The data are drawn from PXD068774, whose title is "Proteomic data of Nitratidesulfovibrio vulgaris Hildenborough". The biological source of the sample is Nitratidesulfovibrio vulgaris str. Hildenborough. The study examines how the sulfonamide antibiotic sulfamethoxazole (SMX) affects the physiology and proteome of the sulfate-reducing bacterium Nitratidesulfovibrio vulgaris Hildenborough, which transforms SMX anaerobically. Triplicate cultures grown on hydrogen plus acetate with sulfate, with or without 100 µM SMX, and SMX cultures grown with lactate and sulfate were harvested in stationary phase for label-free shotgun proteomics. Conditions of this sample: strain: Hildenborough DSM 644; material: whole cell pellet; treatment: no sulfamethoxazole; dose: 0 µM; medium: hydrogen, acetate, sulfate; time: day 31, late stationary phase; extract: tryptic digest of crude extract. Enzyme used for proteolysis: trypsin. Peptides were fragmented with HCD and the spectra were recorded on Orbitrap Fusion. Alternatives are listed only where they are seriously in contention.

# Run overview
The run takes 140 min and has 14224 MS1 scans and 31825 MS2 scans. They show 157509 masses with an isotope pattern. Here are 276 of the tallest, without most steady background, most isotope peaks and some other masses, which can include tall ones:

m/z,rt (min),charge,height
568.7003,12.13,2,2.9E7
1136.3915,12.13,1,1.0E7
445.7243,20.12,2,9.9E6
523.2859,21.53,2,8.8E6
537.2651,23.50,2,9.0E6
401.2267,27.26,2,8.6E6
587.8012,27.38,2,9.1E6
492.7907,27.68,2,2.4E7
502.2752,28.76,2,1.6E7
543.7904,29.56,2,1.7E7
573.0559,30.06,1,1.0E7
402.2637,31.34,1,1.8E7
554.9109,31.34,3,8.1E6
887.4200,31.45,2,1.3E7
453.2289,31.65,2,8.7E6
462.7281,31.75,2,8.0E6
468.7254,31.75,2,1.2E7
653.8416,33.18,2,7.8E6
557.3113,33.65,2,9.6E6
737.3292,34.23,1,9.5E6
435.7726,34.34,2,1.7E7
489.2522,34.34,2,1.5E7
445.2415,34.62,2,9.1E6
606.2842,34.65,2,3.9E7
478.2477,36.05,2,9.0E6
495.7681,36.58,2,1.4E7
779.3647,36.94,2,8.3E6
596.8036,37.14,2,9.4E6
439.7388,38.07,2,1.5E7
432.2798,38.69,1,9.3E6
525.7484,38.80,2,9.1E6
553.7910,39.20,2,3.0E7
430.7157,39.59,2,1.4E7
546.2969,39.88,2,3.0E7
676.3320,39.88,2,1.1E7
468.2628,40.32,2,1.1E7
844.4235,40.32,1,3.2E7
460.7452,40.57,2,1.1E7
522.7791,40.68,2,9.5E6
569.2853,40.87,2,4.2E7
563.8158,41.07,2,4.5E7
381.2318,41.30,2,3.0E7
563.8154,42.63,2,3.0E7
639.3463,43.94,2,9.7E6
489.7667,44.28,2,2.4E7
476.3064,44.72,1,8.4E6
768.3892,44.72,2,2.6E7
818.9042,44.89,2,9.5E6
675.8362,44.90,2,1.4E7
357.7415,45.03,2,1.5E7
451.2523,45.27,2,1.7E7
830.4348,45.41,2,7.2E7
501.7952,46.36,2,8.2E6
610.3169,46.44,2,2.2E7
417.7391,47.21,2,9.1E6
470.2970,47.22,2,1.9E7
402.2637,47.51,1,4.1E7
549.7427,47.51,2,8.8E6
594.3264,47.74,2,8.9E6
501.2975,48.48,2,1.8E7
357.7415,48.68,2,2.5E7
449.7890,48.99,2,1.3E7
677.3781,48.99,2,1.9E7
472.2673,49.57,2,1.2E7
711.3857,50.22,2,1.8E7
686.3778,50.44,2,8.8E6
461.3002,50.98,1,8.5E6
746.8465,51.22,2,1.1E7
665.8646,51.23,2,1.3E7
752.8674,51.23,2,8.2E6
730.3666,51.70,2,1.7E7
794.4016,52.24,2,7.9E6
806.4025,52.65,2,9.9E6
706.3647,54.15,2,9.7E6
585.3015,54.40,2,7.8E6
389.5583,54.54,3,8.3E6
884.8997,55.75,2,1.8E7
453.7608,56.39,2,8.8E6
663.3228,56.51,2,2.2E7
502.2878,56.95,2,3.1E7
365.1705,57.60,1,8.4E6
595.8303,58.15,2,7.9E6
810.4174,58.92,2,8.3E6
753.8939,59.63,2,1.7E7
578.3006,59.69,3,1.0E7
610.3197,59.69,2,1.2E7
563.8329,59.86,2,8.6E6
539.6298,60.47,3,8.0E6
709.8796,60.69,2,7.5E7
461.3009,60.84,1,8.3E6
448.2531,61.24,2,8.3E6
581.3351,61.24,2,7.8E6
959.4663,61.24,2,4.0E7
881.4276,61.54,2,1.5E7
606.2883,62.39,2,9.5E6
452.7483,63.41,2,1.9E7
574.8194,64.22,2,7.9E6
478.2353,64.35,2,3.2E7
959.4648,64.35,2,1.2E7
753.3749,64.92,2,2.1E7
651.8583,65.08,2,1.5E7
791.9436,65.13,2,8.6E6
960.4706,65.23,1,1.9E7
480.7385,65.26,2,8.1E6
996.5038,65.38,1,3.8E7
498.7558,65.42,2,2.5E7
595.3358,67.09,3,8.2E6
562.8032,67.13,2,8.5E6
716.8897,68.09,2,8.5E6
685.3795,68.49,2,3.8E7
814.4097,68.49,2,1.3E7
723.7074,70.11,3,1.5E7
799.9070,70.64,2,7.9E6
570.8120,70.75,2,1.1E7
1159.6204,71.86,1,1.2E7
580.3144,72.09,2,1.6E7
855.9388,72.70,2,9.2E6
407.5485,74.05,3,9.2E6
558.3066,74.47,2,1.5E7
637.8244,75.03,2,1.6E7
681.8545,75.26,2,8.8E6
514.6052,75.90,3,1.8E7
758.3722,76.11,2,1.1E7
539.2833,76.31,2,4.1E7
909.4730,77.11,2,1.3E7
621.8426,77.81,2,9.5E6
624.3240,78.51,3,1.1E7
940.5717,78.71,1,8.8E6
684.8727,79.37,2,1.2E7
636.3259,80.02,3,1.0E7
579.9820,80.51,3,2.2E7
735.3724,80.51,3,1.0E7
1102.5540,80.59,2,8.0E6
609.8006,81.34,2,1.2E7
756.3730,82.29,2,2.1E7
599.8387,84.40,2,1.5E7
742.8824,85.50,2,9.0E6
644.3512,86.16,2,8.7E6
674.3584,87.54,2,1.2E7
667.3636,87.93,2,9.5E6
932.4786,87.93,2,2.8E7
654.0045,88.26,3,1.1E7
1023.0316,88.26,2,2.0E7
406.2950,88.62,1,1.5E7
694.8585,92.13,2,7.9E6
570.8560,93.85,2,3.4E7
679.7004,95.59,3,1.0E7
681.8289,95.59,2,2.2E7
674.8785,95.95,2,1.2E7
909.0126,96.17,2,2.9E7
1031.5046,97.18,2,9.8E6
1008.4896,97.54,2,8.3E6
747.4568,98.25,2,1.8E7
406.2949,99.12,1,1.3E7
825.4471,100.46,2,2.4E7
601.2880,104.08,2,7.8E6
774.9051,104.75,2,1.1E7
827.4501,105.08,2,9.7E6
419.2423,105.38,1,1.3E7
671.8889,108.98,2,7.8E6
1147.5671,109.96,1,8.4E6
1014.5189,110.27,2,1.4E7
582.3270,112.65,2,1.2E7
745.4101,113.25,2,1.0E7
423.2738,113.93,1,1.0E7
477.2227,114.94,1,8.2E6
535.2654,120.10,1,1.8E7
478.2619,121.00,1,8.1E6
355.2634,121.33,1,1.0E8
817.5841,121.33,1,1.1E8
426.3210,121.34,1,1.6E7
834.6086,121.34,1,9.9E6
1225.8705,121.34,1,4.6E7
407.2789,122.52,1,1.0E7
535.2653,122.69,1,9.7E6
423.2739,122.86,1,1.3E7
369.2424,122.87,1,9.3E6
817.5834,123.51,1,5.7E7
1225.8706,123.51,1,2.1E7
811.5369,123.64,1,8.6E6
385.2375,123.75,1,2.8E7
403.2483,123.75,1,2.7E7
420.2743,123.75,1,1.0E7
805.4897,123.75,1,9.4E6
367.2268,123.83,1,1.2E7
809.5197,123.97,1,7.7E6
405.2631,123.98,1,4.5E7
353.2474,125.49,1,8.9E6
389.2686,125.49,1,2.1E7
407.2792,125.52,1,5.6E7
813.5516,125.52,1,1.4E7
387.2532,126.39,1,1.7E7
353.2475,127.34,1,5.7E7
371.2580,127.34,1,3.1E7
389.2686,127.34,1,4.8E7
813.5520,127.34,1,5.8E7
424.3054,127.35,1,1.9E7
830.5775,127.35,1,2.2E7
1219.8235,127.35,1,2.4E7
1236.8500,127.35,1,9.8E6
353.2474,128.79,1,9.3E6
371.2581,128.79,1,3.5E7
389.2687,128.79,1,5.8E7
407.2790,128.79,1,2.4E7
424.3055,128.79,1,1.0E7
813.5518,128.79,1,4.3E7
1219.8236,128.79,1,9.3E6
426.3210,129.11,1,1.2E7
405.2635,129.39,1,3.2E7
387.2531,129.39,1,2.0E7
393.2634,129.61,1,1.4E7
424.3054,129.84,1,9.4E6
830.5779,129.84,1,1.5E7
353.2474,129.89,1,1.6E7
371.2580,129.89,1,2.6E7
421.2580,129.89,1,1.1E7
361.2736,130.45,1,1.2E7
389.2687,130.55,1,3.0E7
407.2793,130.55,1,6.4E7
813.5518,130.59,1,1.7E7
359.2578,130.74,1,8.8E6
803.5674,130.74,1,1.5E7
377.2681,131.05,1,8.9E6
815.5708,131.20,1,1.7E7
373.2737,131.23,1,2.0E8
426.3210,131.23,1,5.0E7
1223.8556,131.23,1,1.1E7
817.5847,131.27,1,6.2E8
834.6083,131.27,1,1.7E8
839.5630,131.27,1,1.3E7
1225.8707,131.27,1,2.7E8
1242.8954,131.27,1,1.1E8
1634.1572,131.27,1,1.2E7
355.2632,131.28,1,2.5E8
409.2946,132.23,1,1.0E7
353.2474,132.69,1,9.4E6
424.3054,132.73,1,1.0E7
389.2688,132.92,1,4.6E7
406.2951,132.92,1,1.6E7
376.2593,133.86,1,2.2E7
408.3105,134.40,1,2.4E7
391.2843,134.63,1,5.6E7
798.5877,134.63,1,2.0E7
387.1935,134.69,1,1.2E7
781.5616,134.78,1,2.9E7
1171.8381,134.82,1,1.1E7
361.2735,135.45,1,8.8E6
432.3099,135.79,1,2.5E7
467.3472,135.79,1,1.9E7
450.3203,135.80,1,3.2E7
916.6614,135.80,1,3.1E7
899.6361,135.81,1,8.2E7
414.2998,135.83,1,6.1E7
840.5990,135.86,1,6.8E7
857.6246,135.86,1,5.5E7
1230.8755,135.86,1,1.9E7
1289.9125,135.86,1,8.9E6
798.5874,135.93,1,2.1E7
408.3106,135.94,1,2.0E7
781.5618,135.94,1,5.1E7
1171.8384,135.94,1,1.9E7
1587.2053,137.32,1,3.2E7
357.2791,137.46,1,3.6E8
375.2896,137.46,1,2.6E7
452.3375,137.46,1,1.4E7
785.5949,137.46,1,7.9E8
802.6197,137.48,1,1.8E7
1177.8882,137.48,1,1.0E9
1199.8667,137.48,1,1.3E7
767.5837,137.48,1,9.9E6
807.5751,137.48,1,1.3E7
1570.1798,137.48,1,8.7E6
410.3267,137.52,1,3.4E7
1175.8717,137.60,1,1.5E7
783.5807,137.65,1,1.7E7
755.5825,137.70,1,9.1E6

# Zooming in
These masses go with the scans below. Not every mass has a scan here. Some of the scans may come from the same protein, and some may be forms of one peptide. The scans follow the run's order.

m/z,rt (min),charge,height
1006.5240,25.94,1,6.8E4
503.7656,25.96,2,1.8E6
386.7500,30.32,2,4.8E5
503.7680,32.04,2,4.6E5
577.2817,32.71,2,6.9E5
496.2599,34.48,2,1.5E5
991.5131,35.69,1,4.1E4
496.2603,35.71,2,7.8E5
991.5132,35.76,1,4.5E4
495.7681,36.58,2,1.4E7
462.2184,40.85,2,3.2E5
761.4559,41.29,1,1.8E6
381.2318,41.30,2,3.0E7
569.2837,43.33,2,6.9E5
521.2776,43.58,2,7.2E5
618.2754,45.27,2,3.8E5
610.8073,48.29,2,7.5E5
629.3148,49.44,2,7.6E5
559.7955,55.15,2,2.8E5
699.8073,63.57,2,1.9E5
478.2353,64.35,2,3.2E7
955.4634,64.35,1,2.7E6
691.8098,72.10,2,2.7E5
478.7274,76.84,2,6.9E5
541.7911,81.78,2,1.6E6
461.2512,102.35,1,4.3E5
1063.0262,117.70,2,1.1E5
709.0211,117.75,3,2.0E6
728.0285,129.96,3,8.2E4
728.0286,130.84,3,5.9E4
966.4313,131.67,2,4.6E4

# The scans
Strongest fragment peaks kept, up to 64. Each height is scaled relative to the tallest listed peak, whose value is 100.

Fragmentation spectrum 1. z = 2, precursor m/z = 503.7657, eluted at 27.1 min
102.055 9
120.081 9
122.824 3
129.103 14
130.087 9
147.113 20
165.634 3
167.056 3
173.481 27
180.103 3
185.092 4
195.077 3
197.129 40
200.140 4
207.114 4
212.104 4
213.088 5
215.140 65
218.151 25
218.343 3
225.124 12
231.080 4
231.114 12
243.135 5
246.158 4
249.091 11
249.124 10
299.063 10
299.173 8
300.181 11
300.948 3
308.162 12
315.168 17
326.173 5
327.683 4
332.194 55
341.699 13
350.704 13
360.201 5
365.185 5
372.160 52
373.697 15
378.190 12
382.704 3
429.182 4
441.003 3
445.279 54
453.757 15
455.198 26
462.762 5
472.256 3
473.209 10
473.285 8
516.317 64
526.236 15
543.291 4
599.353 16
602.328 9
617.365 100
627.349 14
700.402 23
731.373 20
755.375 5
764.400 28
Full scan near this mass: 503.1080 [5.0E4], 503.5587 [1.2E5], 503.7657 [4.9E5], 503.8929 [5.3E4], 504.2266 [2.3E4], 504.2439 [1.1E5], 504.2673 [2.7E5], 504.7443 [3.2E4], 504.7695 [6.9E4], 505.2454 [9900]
Candidate sequences:
  ELM[Oxidation]TAINAK [0.99]
Annotated peaks:
102.055 a1
129.103 y1-H2O
130.087 y1-NH3
147.113 y1
200.140 y2-H2O
215.140 a2
218.151 y2
225.124 b2-H2O
231.080 internal-M[Oxidation]T-H2O
243.135 b2
249.091 internal-M[Oxidation]T
299.173 internal-AIN
300.181 y6-H2O^2
315.168 y3-NH3
326.173 b3-CH4SO
332.194 y3
350.704 y7-CH4SO^2
372.160 b3-H2O
373.697 y7-H2O^2
382.704 y7^2
445.279 y4
473.209 b4-H2O
516.317 y5
599.353 y6-H2O
617.365 y6
700.402 y7-CH4SO
764.400 y7

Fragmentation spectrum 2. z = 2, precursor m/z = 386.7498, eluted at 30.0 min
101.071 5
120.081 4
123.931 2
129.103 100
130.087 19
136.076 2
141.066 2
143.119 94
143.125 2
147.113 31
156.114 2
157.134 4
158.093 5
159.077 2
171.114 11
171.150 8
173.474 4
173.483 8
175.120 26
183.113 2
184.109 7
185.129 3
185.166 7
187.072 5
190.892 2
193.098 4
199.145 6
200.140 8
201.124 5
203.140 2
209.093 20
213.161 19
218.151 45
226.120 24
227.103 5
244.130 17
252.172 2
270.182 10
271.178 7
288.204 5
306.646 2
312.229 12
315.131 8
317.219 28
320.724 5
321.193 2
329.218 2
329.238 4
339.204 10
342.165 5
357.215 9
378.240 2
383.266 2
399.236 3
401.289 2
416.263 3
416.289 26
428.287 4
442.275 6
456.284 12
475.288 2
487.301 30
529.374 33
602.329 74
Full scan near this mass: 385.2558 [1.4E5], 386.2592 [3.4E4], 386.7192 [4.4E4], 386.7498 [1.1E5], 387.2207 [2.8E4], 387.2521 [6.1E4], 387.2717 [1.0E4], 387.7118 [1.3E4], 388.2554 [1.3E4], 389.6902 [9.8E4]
Candidate sequences:
  DKIVVAK [0.99]
Annotated peaks:
129.103 y1-H2O
130.087 y1-NH3
147.113 y1
200.140 y2-H2O
201.124 y2-NH3
218.151 y2
226.120 b2-H2O
227.103 b2-NH3
244.130 b2
270.182 internal-VVA
312.229 internal-IVV
317.219 y3
320.724 y6-NH3^2
329.218 a3
329.238 y6^2
339.204 b3-H2O
357.215 b3
378.240 prec-NH3^2
383.266 internal-IVVA
416.289 y4
428.287 a4
456.284 b4
529.374 y5

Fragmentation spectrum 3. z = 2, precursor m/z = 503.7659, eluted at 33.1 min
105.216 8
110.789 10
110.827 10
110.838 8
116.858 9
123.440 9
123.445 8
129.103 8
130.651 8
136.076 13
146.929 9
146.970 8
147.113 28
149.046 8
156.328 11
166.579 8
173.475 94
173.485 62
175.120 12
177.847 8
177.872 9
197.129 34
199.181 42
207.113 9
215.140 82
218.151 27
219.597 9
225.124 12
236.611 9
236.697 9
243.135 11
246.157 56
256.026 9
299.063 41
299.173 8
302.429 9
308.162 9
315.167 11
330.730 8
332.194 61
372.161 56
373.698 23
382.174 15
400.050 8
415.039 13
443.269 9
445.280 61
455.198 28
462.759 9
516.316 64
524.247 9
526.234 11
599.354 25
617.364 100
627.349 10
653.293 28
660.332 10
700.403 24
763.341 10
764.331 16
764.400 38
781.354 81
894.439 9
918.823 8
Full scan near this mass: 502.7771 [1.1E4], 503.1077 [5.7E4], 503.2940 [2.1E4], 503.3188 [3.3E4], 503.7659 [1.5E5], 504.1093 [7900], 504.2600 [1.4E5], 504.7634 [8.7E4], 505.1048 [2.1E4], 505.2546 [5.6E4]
The same precursor as scan 1, but 6 min later. Recurring here: that scan's b2, y1, y2, y3, y4, y5, y6 and y7.
Candidate sequences:
  ELM[Oxidation]TAINAK [0.99]
Annotated peaks:
129.103 y1-H2O
147.113 y1
215.140 a2
218.151 y2
225.124 b2-H2O
243.135 b2
299.173 internal-AIN
315.167 y3-NH3
332.194 y3
372.161 b3-H2O
373.698 y7-H2O^2
445.280 y4
516.316 y5
599.354 y6-H2O
617.364 y6
700.403 y7-CH4SO
764.400 y7
Apparently also in the isolation window: LLQEYDAR, charge 2, m/z 504.26; its peaks: y1 175.120, y2 246.157, y4 524.247, y5 653.293, y6 781.354, y7 894.439

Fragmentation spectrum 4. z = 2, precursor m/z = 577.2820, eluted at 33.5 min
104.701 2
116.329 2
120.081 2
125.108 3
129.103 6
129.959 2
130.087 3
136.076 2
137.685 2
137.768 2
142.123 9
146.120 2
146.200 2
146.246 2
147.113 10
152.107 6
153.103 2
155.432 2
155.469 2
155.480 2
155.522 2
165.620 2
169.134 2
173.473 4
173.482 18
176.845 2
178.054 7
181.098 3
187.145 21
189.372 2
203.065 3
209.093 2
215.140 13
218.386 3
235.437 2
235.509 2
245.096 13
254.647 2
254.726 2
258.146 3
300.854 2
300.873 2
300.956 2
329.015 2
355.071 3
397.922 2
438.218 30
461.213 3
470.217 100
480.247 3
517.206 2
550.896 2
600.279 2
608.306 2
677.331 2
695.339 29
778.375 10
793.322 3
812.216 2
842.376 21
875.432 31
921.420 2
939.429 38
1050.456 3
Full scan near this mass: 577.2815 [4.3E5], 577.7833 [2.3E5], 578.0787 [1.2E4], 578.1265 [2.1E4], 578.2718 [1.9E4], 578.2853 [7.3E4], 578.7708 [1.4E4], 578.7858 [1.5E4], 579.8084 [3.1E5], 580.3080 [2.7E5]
Candidate sequences:
  LTPM[Oxidation]SQGFEK [0.99]
Annotated peaks:
120.081 imm F
129.103 y1-H2O
130.087 y1-NH3
147.113 y1
187.145 a2
215.140 b2
245.096 internal-PM[Oxidation]
258.146 y2-H2O
438.218 y8-CH4SO^2
461.213 y8-H2O^2
470.217 y8^2
480.247 y4
517.206 internal-PM[Oxidation]SQG
608.306 y5
677.331 y6-H2O
695.339 y6
778.375 y7-CH4SO
842.376 y7
875.432 y8-CH4SO
921.420 y8-H2O
939.429 y8

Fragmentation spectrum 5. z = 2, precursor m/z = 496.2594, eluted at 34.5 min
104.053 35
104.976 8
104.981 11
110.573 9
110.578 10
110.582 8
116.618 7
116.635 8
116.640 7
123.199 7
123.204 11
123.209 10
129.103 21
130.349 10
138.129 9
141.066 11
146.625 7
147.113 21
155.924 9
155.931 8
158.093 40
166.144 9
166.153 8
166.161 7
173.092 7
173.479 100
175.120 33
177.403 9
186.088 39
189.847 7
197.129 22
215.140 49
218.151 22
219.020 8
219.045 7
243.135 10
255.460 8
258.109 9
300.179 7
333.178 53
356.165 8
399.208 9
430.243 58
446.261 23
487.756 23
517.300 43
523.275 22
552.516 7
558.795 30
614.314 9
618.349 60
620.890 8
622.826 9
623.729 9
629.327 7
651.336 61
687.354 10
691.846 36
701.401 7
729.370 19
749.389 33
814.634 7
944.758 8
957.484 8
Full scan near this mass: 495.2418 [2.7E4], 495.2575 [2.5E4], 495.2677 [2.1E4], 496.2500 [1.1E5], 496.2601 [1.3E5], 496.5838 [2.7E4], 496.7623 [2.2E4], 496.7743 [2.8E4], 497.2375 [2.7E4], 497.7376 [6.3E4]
Compared with scan 1, this peptide measures about 15.01 Da lighter. The peaks in common include that scan's b2, y1 and y2. Shifted by that mass: scan 1's y7 to 749.389.
Candidate sequences:
  ELMTAIN[Deamidated]AK [0.99]
Annotated peaks:
104.053 imm M
129.103 y1-H2O
147.113 y1
215.140 a2
218.151 y2
243.135 b2
333.178 y3
356.165 b3-H2O
446.261 y4
517.300 y5
618.349 y6
749.389 y7

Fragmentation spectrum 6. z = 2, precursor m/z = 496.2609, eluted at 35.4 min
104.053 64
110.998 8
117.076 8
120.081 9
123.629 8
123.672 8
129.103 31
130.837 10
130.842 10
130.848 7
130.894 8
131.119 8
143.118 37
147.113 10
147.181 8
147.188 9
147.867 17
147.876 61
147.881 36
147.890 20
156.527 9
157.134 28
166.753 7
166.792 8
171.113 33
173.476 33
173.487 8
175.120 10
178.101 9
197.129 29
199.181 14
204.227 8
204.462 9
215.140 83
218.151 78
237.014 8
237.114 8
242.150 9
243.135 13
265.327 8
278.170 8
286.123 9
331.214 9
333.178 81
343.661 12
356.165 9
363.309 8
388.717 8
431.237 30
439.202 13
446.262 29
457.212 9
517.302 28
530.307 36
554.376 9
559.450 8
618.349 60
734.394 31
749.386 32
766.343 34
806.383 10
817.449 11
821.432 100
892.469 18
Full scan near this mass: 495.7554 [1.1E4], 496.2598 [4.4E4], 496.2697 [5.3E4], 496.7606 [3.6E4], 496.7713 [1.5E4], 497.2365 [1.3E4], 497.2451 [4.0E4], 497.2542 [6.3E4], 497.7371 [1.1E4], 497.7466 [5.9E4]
Same precursor as scan 5. The peaks in common include that scan's b2, y1, y2, y3, y4, y5, y6 and y7.
Candidate sequences:
  ELMTAIN[Deamidated]AK [0.99]
Annotated peaks:
104.053 imm M
129.103 y1-H2O
147.113 y1
215.140 a2
218.151 y2
243.135 b2
333.178 y3
356.165 b3-H2O
446.262 y4
457.212 b4-H2O
517.302 y5
618.349 y6
749.386 y7

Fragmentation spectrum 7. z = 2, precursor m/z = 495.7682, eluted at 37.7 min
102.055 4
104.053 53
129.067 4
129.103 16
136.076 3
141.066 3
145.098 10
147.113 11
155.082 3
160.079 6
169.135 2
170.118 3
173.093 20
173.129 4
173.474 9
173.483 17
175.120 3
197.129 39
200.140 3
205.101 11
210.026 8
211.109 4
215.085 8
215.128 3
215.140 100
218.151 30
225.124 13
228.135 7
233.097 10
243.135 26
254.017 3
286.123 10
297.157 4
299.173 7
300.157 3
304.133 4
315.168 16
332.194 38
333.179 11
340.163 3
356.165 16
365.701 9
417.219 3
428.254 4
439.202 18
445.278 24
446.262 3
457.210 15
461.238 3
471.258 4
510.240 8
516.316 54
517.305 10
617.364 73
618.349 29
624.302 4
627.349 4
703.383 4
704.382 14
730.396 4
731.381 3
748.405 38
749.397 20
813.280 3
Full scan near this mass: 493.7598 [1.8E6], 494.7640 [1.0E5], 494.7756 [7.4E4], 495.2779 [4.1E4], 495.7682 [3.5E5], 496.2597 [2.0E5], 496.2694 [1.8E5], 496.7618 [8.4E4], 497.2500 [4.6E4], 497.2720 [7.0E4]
Compared with scan 5, this peptide measures about 0.98 Da lighter. The peaks in common include scan 5's b2, y1 and y2. Moved by the same mass: scan 5's y3 to 332.194, y4 to 445.278, y5 to 516.316, y6 to 617.364, y7 to 748.405.
Candidate sequences:
  ELMTAINAK [0.99]
Annotated peaks:
102.055 a1
104.053 imm M
129.103 y1-H2O
145.098 internal-TA-CO
147.113 y1
155.082 internal-TA-H2O
173.093 internal-TA
200.140 y2-H2O
205.101 internal-MT-CO
215.085 internal-MT-H2O
215.140 a2
218.151 y2
225.124 b2-H2O
228.135 internal-IN
233.097 internal-MT
243.135 b2
286.123 internal-MTA-H2O
299.173 internal-AIN
304.133 internal-MTA
315.168 y3-NH3
332.194 y3
356.165 b3-H2O
365.701 y7-H2O^2
417.219 internal-LMTA
428.254 y4-NH3
445.278 y4
457.210 b4-H2O
516.316 y5
617.364 y6
730.396 y7-H2O
731.381 y7-NH3
748.405 y7

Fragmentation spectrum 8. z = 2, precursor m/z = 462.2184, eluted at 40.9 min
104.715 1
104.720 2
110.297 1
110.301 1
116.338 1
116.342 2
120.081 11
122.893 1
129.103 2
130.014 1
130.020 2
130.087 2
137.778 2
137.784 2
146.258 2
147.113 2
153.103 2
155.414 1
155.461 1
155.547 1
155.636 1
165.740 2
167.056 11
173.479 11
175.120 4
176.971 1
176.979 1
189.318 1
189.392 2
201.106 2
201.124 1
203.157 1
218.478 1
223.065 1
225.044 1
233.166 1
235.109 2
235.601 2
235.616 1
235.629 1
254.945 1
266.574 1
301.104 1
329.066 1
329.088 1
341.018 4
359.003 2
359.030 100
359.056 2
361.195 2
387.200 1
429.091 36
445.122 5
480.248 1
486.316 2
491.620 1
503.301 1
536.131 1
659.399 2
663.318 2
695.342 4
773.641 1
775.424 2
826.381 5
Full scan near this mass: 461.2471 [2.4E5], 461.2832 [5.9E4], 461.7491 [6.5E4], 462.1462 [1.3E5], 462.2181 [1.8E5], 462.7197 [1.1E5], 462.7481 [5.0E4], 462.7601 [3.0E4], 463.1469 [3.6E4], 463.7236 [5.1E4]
Against scan 4, the neutral mass is about 230.13 Da lighter. The peaks in common include that scan's y1, y4 and y6.
Candidate sequences:
  PMSQGFEK [0.60]
  another sequence or form [0.40]
Annotated peaks:
120.081 imm F
129.103 y1-H2O
130.087 y1-NH3
147.113 y1
201.106 a2
480.248 y4
695.342 y6
826.381 y7

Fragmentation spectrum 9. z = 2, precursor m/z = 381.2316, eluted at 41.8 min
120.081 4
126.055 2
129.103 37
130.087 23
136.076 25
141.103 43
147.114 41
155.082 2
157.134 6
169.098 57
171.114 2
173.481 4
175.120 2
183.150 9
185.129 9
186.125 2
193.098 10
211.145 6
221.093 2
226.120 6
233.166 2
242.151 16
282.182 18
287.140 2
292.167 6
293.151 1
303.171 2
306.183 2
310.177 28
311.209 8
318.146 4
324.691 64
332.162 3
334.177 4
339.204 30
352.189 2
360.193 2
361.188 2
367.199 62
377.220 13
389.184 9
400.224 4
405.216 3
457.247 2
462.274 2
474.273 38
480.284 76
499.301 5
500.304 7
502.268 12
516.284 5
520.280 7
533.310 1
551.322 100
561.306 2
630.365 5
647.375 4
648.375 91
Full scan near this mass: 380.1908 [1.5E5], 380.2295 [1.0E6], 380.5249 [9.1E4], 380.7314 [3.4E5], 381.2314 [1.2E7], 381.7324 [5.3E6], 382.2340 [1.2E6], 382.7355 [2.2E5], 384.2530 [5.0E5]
Candidate sequences:
  IPALGYK [0.99]
Annotated peaks:
129.103 y1-H2O
130.087 y1-NH3
136.076 imm Y
141.103 internal-PA-CO
147.114 y1
157.134 internal-AL-CO
169.098 internal-PA
171.114 internal-LG
183.150 a2
185.129 internal-AL
193.098 internal-GY-CO
211.145 b2
221.093 internal-GY
242.151 internal-ALG
282.182 b3
292.167 y2-H2O
293.151 y2-NH3
310.177 y2
324.691 y6^2
334.177 internal-LGY
339.204 internal-PALG
367.199 y3
405.216 internal-ALGY
462.274 y4-H2O
480.284 y4
502.268 internal-PALGY
551.322 y5
648.375 y6

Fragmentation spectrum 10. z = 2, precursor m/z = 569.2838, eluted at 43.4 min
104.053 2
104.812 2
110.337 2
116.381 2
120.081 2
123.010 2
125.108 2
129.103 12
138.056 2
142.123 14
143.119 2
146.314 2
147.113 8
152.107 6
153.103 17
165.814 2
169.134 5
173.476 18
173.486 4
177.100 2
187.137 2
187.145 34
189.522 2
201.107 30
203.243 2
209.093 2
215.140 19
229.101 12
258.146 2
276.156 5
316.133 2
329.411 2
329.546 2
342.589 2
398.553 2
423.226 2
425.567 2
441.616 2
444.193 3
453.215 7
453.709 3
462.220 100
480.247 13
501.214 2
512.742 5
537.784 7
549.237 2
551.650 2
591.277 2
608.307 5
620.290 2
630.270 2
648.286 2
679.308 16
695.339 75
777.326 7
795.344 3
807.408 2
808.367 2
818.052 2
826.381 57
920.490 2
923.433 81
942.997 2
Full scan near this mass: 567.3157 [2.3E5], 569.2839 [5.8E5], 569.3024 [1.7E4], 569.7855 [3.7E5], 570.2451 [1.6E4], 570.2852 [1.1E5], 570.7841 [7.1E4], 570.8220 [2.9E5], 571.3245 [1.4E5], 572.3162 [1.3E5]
Against scan 4, this peptide measures about 16.00 Da lighter. The peaks in common include scan 4's b2, y1, y4, y5 and y6. Moved by the same mass, divided by the ion's charge: that scan's y7 to 826.381, y8 to 923.433, y8^2 to 462.220.
Candidate sequences:
  LTPMSQGFEK [0.99]
Annotated peaks:
104.053 imm M
120.081 imm F
129.103 y1-H2O
147.113 y1
187.145 a2
201.107 internal-PM-CO
215.140 b2
229.101 internal-PM
258.146 y2-H2O
276.156 y2
316.133 internal-PMS
423.226 y3
444.193 internal-PMSQ
453.215 y8-H2O^2
453.709 y8-NH3^2
462.220 y8^2
480.247 y4
501.214 internal-PMSQG
512.742 y9^2
591.277 y5-NH3
608.307 y5
648.286 internal-PMSQGF
695.339 y6
808.367 y7-H2O
826.381 y7
923.433 y8

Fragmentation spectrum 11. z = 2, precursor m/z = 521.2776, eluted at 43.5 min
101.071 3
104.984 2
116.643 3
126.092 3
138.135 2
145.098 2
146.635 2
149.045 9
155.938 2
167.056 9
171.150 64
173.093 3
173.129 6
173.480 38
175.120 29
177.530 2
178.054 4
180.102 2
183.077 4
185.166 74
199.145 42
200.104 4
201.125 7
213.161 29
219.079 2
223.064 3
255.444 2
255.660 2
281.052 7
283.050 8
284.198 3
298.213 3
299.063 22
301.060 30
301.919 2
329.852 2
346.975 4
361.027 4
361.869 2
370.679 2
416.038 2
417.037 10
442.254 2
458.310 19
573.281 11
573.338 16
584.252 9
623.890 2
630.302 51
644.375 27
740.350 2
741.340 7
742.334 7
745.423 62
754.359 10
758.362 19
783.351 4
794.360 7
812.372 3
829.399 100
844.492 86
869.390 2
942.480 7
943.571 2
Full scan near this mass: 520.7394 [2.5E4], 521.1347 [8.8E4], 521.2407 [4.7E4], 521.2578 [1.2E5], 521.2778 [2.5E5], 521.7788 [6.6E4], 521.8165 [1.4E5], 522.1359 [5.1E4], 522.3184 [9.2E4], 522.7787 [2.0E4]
Candidate sequences:
  VIAQGPWDR [0.99]
Annotated peaks:
101.071 imm Q
175.120 y1
185.166 a2
213.161 b2
284.198 b3
370.679 y6-H2O^2
573.281 y4
630.302 y5
740.350 y6-H2O
741.340 y6-NH3
758.362 y6
812.372 y7-NH3
829.399 y7
942.480 y8

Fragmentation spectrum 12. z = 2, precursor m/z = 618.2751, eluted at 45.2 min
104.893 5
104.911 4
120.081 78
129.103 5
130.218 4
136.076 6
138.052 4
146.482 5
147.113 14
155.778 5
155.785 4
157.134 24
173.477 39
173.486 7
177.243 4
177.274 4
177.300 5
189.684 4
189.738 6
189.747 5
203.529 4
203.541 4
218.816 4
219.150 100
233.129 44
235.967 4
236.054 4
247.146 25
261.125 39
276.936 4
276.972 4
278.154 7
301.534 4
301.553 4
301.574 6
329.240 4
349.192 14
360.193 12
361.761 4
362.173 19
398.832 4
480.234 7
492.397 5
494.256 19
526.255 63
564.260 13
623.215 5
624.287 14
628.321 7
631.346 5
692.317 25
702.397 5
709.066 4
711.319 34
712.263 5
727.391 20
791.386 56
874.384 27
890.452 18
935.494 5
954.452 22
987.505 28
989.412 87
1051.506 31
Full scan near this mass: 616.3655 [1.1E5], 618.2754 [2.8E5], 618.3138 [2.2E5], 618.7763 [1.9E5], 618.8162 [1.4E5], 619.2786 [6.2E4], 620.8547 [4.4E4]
Candidate sequences:
  FVDYSGSMAMK [0.99]
Annotated peaks:
120.081 imm F
129.103 y1-H2O
136.076 imm Y
147.113 y1
219.150 a2
247.146 b2
261.125 y2-NH3
278.154 y2
349.192 y3
362.173 b3
480.234 y4
624.287 y6
711.319 y7
874.384 y8
989.412 y9

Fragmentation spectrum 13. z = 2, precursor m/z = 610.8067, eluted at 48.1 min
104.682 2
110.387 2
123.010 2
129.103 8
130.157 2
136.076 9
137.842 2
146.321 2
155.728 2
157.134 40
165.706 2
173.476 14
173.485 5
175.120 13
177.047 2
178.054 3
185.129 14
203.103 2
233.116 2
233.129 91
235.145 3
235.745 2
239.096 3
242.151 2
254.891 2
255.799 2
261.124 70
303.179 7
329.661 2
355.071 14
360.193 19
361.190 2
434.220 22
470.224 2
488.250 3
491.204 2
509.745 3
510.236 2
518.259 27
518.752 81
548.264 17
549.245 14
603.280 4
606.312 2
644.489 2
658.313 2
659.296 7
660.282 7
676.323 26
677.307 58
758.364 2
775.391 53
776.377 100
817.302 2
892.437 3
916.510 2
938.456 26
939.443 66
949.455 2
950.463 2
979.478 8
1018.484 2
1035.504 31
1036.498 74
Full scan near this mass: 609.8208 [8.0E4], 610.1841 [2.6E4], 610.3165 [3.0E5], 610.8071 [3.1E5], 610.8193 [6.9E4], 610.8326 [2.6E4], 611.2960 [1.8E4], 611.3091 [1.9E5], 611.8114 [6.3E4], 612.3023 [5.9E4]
Candidate sequences:
  ALPYVQN[Deamidated]MQR [0.75]
  ALPYVQ[Deamidated]NMQR [0.25]
Annotated peaks under the best match:
136.076 imm Y
157.134 a2
175.120 y1
185.129 b2
233.129 internal-PY-CO
261.124 internal-PY
303.179 y2
360.193 internal-PYV
434.220 y3
470.224 y7^2
488.250 internal-PYVQ
510.236 y8-NH3^2
518.752 y8^2
549.245 y4
603.280 internal-PYVQN[Deamidated]
660.282 y5-NH3
677.307 y5
776.377 y6
939.443 y7
1036.498 y8

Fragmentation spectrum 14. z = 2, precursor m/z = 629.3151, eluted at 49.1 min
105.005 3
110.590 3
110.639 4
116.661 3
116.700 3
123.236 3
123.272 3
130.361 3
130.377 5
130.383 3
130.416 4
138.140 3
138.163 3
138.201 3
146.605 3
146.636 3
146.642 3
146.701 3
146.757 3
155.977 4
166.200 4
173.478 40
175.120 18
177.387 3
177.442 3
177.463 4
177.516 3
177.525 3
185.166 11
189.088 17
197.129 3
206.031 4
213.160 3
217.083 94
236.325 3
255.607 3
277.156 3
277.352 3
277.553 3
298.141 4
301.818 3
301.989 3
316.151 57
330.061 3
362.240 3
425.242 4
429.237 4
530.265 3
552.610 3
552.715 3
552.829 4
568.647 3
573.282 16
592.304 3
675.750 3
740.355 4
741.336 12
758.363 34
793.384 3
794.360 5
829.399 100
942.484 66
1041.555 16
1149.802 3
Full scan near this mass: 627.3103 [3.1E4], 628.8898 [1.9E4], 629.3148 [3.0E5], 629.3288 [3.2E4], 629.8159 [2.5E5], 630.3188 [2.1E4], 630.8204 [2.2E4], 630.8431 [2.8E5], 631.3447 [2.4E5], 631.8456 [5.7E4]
Compared with scan 11, this peptide measures about 216.08 Da heavier. Shared peaks include scan 11's y1, y4, y6, y7 and y8. Moved by the same mass: scan 11's b2 to 429.237 (b4 here).
Candidate sequences:
  SEVIAQGPWDR [0.99]
Annotated peaks:
175.120 y1
185.166 internal-VI-CO
189.088 a2
213.160 internal-VI
217.083 b2
298.141 b3-H2O
316.151 b3
429.237 b4
573.282 y4
740.355 y6-H2O
741.336 y6-NH3
758.363 y6
829.399 y7
942.484 y8
1041.555 y9

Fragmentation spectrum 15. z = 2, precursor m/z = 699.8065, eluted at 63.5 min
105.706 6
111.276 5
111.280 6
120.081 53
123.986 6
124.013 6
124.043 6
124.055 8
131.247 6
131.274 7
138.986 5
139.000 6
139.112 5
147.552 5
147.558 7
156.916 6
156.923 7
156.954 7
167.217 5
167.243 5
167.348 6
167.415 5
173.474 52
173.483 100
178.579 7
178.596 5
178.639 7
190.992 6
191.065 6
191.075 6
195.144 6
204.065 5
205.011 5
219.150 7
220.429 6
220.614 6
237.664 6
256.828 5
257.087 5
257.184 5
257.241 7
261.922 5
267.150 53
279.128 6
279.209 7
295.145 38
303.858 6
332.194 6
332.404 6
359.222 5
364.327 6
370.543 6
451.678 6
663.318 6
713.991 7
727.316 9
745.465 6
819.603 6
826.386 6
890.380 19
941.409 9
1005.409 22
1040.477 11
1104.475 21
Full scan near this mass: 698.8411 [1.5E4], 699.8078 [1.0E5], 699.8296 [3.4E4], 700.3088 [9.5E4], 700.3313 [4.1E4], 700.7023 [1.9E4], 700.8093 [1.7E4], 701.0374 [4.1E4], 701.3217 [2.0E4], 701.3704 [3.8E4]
Candidate sequences:
  FFVDYSGSMAM[Oxidation]K [0.45]
  FFVDYSGSM[Oxidation]AMK [0.30]
  another sequence or form [0.25]
Annotated peaks under the best match:
120.081 imm F
267.150 a2
295.145 b2
663.318 y7-CH4SO
727.316 y7
826.386 y8-CH4SO
890.380 y8
941.409 y9-CH4SO
1005.409 y9
1040.477 y10-CH4SO
1104.475 y10

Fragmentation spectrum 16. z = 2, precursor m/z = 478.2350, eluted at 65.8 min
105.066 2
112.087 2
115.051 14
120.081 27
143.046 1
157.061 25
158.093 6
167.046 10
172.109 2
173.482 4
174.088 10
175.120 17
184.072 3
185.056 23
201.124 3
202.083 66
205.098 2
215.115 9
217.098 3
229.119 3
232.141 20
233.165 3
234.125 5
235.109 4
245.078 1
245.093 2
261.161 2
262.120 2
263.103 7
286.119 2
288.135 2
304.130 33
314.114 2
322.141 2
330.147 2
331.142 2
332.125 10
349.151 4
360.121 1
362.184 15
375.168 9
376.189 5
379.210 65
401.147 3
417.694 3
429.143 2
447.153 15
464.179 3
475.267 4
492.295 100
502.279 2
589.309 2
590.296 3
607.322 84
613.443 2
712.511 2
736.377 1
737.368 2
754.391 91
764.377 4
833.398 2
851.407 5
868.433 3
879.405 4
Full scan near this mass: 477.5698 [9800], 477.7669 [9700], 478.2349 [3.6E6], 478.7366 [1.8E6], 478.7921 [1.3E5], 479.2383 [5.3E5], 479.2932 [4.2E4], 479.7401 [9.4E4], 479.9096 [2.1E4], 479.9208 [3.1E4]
Candidate sequences:
  SNFDIFGR [0.99]
Annotated peaks:
112.087 imm R-NH3
120.081 imm F
158.093 y1-NH3
174.088 a2
175.120 y1
184.072 b2-H2O
185.056 b2-NH3
201.124 internal-DI-CO
202.083 b2
205.098 internal-FG
215.115 y2-NH3
229.119 internal-DI
232.141 y2
233.165 internal-IF-CO
234.125 internal-NF-CO
235.109 internal-FD-CO
261.161 internal-IF
262.120 internal-NF
263.103 internal-FD
331.142 b3-H2O
332.125 b3-NH3
349.151 b3
362.184 y3-NH3
376.189 internal-FDI
379.210 y3
447.153 b4-NH3
464.179 b4
475.267 y4-NH3
492.295 y4
589.309 y5-H2O
590.296 y5-NH3
607.322 y5
736.377 y6-H2O
737.368 y6-NH3
754.391 y6
851.407 y7-NH3
868.433 y7

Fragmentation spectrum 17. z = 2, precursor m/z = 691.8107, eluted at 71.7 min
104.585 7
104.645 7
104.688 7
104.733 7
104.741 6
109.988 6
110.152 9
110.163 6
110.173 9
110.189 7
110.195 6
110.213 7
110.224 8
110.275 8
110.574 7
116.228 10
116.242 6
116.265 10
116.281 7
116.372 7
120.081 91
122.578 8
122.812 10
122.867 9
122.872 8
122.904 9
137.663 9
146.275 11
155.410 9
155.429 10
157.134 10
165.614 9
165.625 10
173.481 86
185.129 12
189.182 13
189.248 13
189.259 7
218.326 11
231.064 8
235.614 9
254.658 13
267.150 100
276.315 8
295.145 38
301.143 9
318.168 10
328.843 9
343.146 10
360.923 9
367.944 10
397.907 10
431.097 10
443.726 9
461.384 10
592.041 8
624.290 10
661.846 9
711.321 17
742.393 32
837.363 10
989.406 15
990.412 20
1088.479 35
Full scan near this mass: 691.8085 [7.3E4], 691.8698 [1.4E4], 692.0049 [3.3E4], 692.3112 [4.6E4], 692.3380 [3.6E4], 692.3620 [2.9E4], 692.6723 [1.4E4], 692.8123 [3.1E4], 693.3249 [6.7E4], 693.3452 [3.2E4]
Against scan 12, this peptide measures about 147.07 Da heavier. Recurring here: scan 12's y6, y7 and y9.
Candidate sequences:
  FFVDYSGSMAMK [0.65]
  another sequence or form [0.35]
Annotated peaks:
120.081 imm F
267.150 a2
295.145 b2
624.290 y6
711.321 y7
989.406 y9
1088.479 y10

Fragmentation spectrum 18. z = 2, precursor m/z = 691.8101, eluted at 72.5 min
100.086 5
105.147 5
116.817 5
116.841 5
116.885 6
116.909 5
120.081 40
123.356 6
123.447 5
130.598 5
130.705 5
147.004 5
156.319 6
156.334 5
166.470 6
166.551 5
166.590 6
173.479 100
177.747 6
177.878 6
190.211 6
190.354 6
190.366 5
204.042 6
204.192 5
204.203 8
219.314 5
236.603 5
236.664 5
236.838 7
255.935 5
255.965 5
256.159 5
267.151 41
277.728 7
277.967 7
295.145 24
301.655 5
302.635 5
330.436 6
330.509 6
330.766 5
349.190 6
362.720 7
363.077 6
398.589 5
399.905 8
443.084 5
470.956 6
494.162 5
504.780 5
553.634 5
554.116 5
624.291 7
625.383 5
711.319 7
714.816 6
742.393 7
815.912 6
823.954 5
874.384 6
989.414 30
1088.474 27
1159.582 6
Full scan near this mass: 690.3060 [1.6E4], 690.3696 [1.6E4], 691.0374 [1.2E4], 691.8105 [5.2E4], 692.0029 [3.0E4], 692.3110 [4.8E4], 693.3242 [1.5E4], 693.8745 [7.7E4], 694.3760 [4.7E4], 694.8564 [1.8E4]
Relative to scan 12, the neutral mass is about 147.07 Da heavier. Shared peaks include that scan's y3, y6, y7, y8 and y9.
Candidate sequences:
  FFVDYSGSMAMK [0.99]
Annotated peaks:
120.081 imm F
267.151 a2
295.145 b2
349.190 y3
624.291 y6
711.319 y7
874.384 y8
989.414 y9
1088.474 y10

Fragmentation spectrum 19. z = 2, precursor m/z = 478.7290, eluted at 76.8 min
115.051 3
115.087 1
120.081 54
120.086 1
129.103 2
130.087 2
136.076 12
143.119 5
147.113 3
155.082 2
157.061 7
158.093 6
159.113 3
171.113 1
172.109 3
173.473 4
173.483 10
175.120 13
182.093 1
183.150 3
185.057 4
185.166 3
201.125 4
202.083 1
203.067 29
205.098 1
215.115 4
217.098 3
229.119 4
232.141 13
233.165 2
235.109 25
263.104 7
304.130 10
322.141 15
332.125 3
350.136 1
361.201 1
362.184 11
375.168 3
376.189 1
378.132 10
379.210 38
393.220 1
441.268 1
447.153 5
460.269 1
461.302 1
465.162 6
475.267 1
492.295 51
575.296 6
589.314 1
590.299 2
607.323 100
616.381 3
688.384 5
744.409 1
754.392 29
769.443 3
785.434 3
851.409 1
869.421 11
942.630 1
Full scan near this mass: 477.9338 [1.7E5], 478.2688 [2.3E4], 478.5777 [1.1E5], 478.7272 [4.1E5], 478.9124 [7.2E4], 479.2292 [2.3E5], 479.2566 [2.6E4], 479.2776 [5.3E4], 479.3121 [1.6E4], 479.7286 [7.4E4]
Relative to scan 16, the neutral mass is about 0.99 Da heavier. The peaks in common include scan 16's y1, y2, y3, y4, y5 and y6. Shifted by that mass: scan 16's b2 to 203.067, b3 to 350.136, b4 to 465.162, y7 to 869.421.
Candidate sequences:
  SN[Deamidated]FDIFGR [0.99]
Annotated peaks:
120.081 imm F
158.093 y1-NH3
175.120 y1
185.057 b2-H2O
201.125 internal-DI-CO
203.067 b2
205.098 internal-FG
215.115 y2-NH3
229.119 internal-DI
232.141 y2
235.109 internal-N[Deamidated]F-CO
263.104 internal-N[Deamidated]F
322.141 a3
332.125 b3-H2O
350.136 b3
361.201 y3-H2O
362.184 y3-NH3
376.189 internal-FDI
378.132 internal-N[Deamidated]FD
379.210 y3
447.153 b4-H2O
465.162 b4
475.267 y4-NH3
492.295 y4
589.314 y5-H2O
590.299 y5-NH3
607.323 y5
754.392 y6
851.409 y7-H2O
869.421 y7

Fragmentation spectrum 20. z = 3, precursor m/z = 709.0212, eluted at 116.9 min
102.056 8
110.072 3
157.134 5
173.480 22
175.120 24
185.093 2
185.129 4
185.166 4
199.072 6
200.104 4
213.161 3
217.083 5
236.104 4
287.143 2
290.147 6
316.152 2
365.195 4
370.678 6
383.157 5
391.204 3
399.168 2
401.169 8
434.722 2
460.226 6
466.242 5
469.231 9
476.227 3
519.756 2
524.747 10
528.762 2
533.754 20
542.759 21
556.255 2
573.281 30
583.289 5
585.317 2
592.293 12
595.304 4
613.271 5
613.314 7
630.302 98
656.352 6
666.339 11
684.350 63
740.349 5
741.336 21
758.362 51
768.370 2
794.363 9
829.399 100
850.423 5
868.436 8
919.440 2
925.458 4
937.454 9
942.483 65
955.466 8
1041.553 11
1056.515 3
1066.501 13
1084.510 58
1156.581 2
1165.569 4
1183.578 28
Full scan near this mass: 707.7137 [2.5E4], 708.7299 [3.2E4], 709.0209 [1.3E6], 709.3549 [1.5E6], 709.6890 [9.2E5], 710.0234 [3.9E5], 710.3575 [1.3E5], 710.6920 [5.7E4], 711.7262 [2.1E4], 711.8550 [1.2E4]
Compared with scan 14, the neutral mass is about 867.43 Da heavier. The peaks in common include that scan's y1, y4, y6, y7, y8 and y9. Shifted by that mass: scan 14's b2 to 1084.510 (b11 here), b3 to 1183.578 (b12 here).
Candidate sequences:
  GGLHTFAPSSEVIAQGPWDR [0.99]
Annotated peaks:
102.056 imm E
110.072 imm H
157.134 internal-IA-CO
175.120 y1
185.093 internal-PS
185.129 internal-IA
185.166 internal-VI-CO
199.072 internal-SE-H2O
200.104 internal-AQ
213.161 internal-VI
217.083 internal-SE
287.143 y4^2
290.147 y2
316.152 internal-SEV
365.195 b4
370.678 y6-H2O^2
391.204 b8^2
399.168 internal-PWD
401.169 internal-PSSE
434.722 b9^2
466.242 b5
469.231 b10-H2O^2
476.227 y3
533.754 b11-H2O^2
542.759 b11^2
556.255 y4-NH3
573.281 y4
583.289 b12-H2O^2
585.317 a6
592.293 b12^2
595.304 b6-H2O
613.271 y5-NH3
613.314 b6
630.302 y5
656.352 a7
666.339 b7-H2O
684.350 b7
740.349 y6-H2O
741.336 y6-NH3
758.362 y6
829.399 y7
850.423 b9-H2O
868.436 b9
925.458 y8-NH3
937.454 b10-H2O
942.483 y8
955.466 b10
1041.553 y9
1056.515 a11
1066.501 b11-H2O
1084.510 b11
1165.569 b12-H2O
1183.578 b12

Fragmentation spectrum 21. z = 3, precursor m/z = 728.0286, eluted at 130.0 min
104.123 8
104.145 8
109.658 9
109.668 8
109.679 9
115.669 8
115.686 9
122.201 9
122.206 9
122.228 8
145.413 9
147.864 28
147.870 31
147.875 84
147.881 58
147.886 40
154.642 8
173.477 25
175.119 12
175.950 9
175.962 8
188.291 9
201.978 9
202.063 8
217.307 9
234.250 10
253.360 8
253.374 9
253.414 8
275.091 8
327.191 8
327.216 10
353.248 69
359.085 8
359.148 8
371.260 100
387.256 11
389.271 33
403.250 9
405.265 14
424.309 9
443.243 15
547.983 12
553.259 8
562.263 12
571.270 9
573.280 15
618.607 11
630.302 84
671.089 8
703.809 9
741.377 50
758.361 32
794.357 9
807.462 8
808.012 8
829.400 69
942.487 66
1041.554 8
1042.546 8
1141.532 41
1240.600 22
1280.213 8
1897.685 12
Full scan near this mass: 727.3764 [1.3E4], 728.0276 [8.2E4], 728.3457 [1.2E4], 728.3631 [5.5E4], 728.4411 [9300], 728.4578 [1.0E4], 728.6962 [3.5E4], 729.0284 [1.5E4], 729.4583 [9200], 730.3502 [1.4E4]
Candidate sequences:
  GGLH[Carbamidomethyl]TFAPSSEVIAQGPWDR [0.25]
  [Carbamidomethyl]-GGLHTFAPSSEVIAQGPWDR [0.05]
  another sequence or form [0.70]
Annotated peaks under the best match:
175.119 y1
562.263 b11-H2O^2
571.270 b11^2
573.280 y4
630.302 y5
741.377 b7
758.361 y6
829.400 y7
942.487 y8
1041.554 y9
1141.532 b11
1240.600 b12

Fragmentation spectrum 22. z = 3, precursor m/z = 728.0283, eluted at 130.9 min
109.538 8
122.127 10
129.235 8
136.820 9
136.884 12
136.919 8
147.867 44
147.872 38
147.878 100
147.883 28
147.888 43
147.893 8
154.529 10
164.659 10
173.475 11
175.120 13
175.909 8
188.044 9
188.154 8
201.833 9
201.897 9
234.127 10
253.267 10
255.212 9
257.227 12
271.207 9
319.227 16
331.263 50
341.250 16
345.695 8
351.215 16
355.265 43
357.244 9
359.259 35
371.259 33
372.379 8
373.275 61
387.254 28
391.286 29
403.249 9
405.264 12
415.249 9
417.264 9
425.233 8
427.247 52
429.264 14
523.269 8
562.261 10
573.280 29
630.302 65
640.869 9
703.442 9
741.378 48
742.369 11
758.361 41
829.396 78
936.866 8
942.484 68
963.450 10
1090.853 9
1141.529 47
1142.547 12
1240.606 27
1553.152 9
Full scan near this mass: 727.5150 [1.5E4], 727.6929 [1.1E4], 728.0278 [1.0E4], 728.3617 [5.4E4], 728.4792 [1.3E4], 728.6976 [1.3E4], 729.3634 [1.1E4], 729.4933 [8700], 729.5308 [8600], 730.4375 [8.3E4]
Candidate sequences:
  GGLH[Carbamidomethyl]TFAPSSEVIAQGPWDR [0.25]
  [Carbamidomethyl]-GGLHTFAPSSEVIAQGPWDR [0.05]
  another sequence or form [0.70]
Annotated peaks under the best match:
175.120 y1
523.269 b5
562.261 b11-H2O^2
573.280 y4
630.302 y5
741.378 b7
758.361 y6
829.396 y7
942.484 y8
1141.529 b11
1240.606 b12

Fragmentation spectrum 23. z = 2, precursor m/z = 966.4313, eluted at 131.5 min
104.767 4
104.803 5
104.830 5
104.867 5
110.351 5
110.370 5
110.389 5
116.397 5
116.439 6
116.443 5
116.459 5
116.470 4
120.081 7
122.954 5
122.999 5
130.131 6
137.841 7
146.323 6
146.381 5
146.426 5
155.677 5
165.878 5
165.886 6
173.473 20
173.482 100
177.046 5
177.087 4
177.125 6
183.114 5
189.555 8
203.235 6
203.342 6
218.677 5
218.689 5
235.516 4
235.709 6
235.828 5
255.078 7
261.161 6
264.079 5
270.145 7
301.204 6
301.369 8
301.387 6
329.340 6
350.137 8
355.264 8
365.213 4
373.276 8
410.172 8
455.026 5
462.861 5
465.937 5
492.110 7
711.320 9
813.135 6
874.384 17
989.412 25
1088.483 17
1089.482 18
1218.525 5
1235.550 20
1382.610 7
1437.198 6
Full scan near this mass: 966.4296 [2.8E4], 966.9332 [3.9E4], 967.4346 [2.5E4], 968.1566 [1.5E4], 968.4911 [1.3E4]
Compared with scan 18, the neutral mass is about 549.24 Da heavier. The peaks in common include that scan's y7, y8, y9 and y10.
Candidate sequences:
  ISSFDFFVDYSGSMAMK [0.90]
Annotated peaks:
120.081 imm F
183.114 b2-H2O
270.145 b3-H2O
350.137 internal-SFD
410.172 internal-FDF
711.320 y7
874.384 y8
989.412 y9
1088.483 y10
1089.482 y10 isotope
1218.525 y11-NH3
1235.550 y11
1382.610 y12

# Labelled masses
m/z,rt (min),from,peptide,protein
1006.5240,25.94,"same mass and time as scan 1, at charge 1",ELM[Oxidation]TAINAK,OmpA family protein (Q72C62)
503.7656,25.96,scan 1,ELM[Oxidation]TAINAK,OmpA family protein (Q72C62)
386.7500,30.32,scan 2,DKIVVAK,OmpA family protein (Q72C62)
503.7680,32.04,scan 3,ELM[Oxidation]TAINAK,OmpA family protein (Q72C62)
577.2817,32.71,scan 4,LTPM[Oxidation]SQGFEK,OmpA family protein (Q72C62)
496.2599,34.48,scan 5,ELMTAIN[Deamidated]AK,OmpA family protein (Q72C62)
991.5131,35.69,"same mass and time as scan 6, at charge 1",ELMTAIN[Deamidated]AK,OmpA family protein (Q72C62)
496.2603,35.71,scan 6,ELMTAIN[Deamidated]AK,OmpA family protein (Q72C62)
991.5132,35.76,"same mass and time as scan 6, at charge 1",ELMTAIN[Deamidated]AK,OmpA family protein (Q72C62)
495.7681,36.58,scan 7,ELMTAINAK,OmpA family protein (Q72C62)
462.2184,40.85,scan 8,PMSQGFEK (uncertain),"OmpA family protein (Q72C62), if the peptide is right"
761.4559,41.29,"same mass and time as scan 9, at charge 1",IPALGYK,OmpA family protein (Q72C62)
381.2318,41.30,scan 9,IPALGYK,OmpA family protein (Q72C62)
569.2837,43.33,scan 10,LTPMSQGFEK,OmpA family protein (Q72C62)
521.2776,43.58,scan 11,VIAQGPWDR,OmpA family protein (Q72C62)
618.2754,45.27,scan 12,FVDYSGSMAMK,OmpA family protein (Q72C62)
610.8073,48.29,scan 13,ALPYVQN[Deamidated]MQR (site uncertain),OmpA family protein (Q72C62)
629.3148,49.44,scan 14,SEVIAQGPWDR,OmpA family protein (Q72C62)
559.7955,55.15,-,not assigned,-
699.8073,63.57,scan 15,FFVDYSGSMAM[Oxidation]K (only a guess),"OmpA family protein (Q72C62), if the peptide is right"
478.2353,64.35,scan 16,SNFDIFGR,OmpA family protein (Q72C62)
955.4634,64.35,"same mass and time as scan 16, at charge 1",SNFDIFGR,OmpA family protein (Q72C62)
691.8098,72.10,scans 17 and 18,FFVDYSGSMAMK,OmpA family protein (Q72C62)
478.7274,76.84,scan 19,SN[Deamidated]FDIFGR,OmpA family protein (Q72C62)
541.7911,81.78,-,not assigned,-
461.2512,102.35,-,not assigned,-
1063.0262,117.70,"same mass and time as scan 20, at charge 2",GGLHTFAPSSEVIAQGPWDR,OmpA family protein (Q72C62)
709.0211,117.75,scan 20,GGLHTFAPSSEVIAQGPWDR,OmpA family protein (Q72C62)
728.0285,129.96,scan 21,GGLH[Carbamidomethyl]TFAPSSEVIAQGPWDR (only a guess),"OmpA family protein (Q72C62), if the peptide is right"
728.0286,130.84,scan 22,GGLH[Carbamidomethyl]TFAPSSEVIAQGPWDR (only a guess),"OmpA family protein (Q72C62), if the peptide is right"
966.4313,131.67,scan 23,ISSFDFFVDYSGSMAMK,OmpA family protein (Q72C62)

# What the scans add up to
- Scans 1, 2, 3, 4, 5, 6, 7, 9, 10, 11, 12, 13, 14, 16, 18, 19, 20 and 23: 12 peptides of OmpA family protein (DVU_1422, Q72C62). These scans cover residues 47-63, 70-112 and 124-151 of its 357 residues. Scans 8, 15, 17, 21 and 22 may belong here too.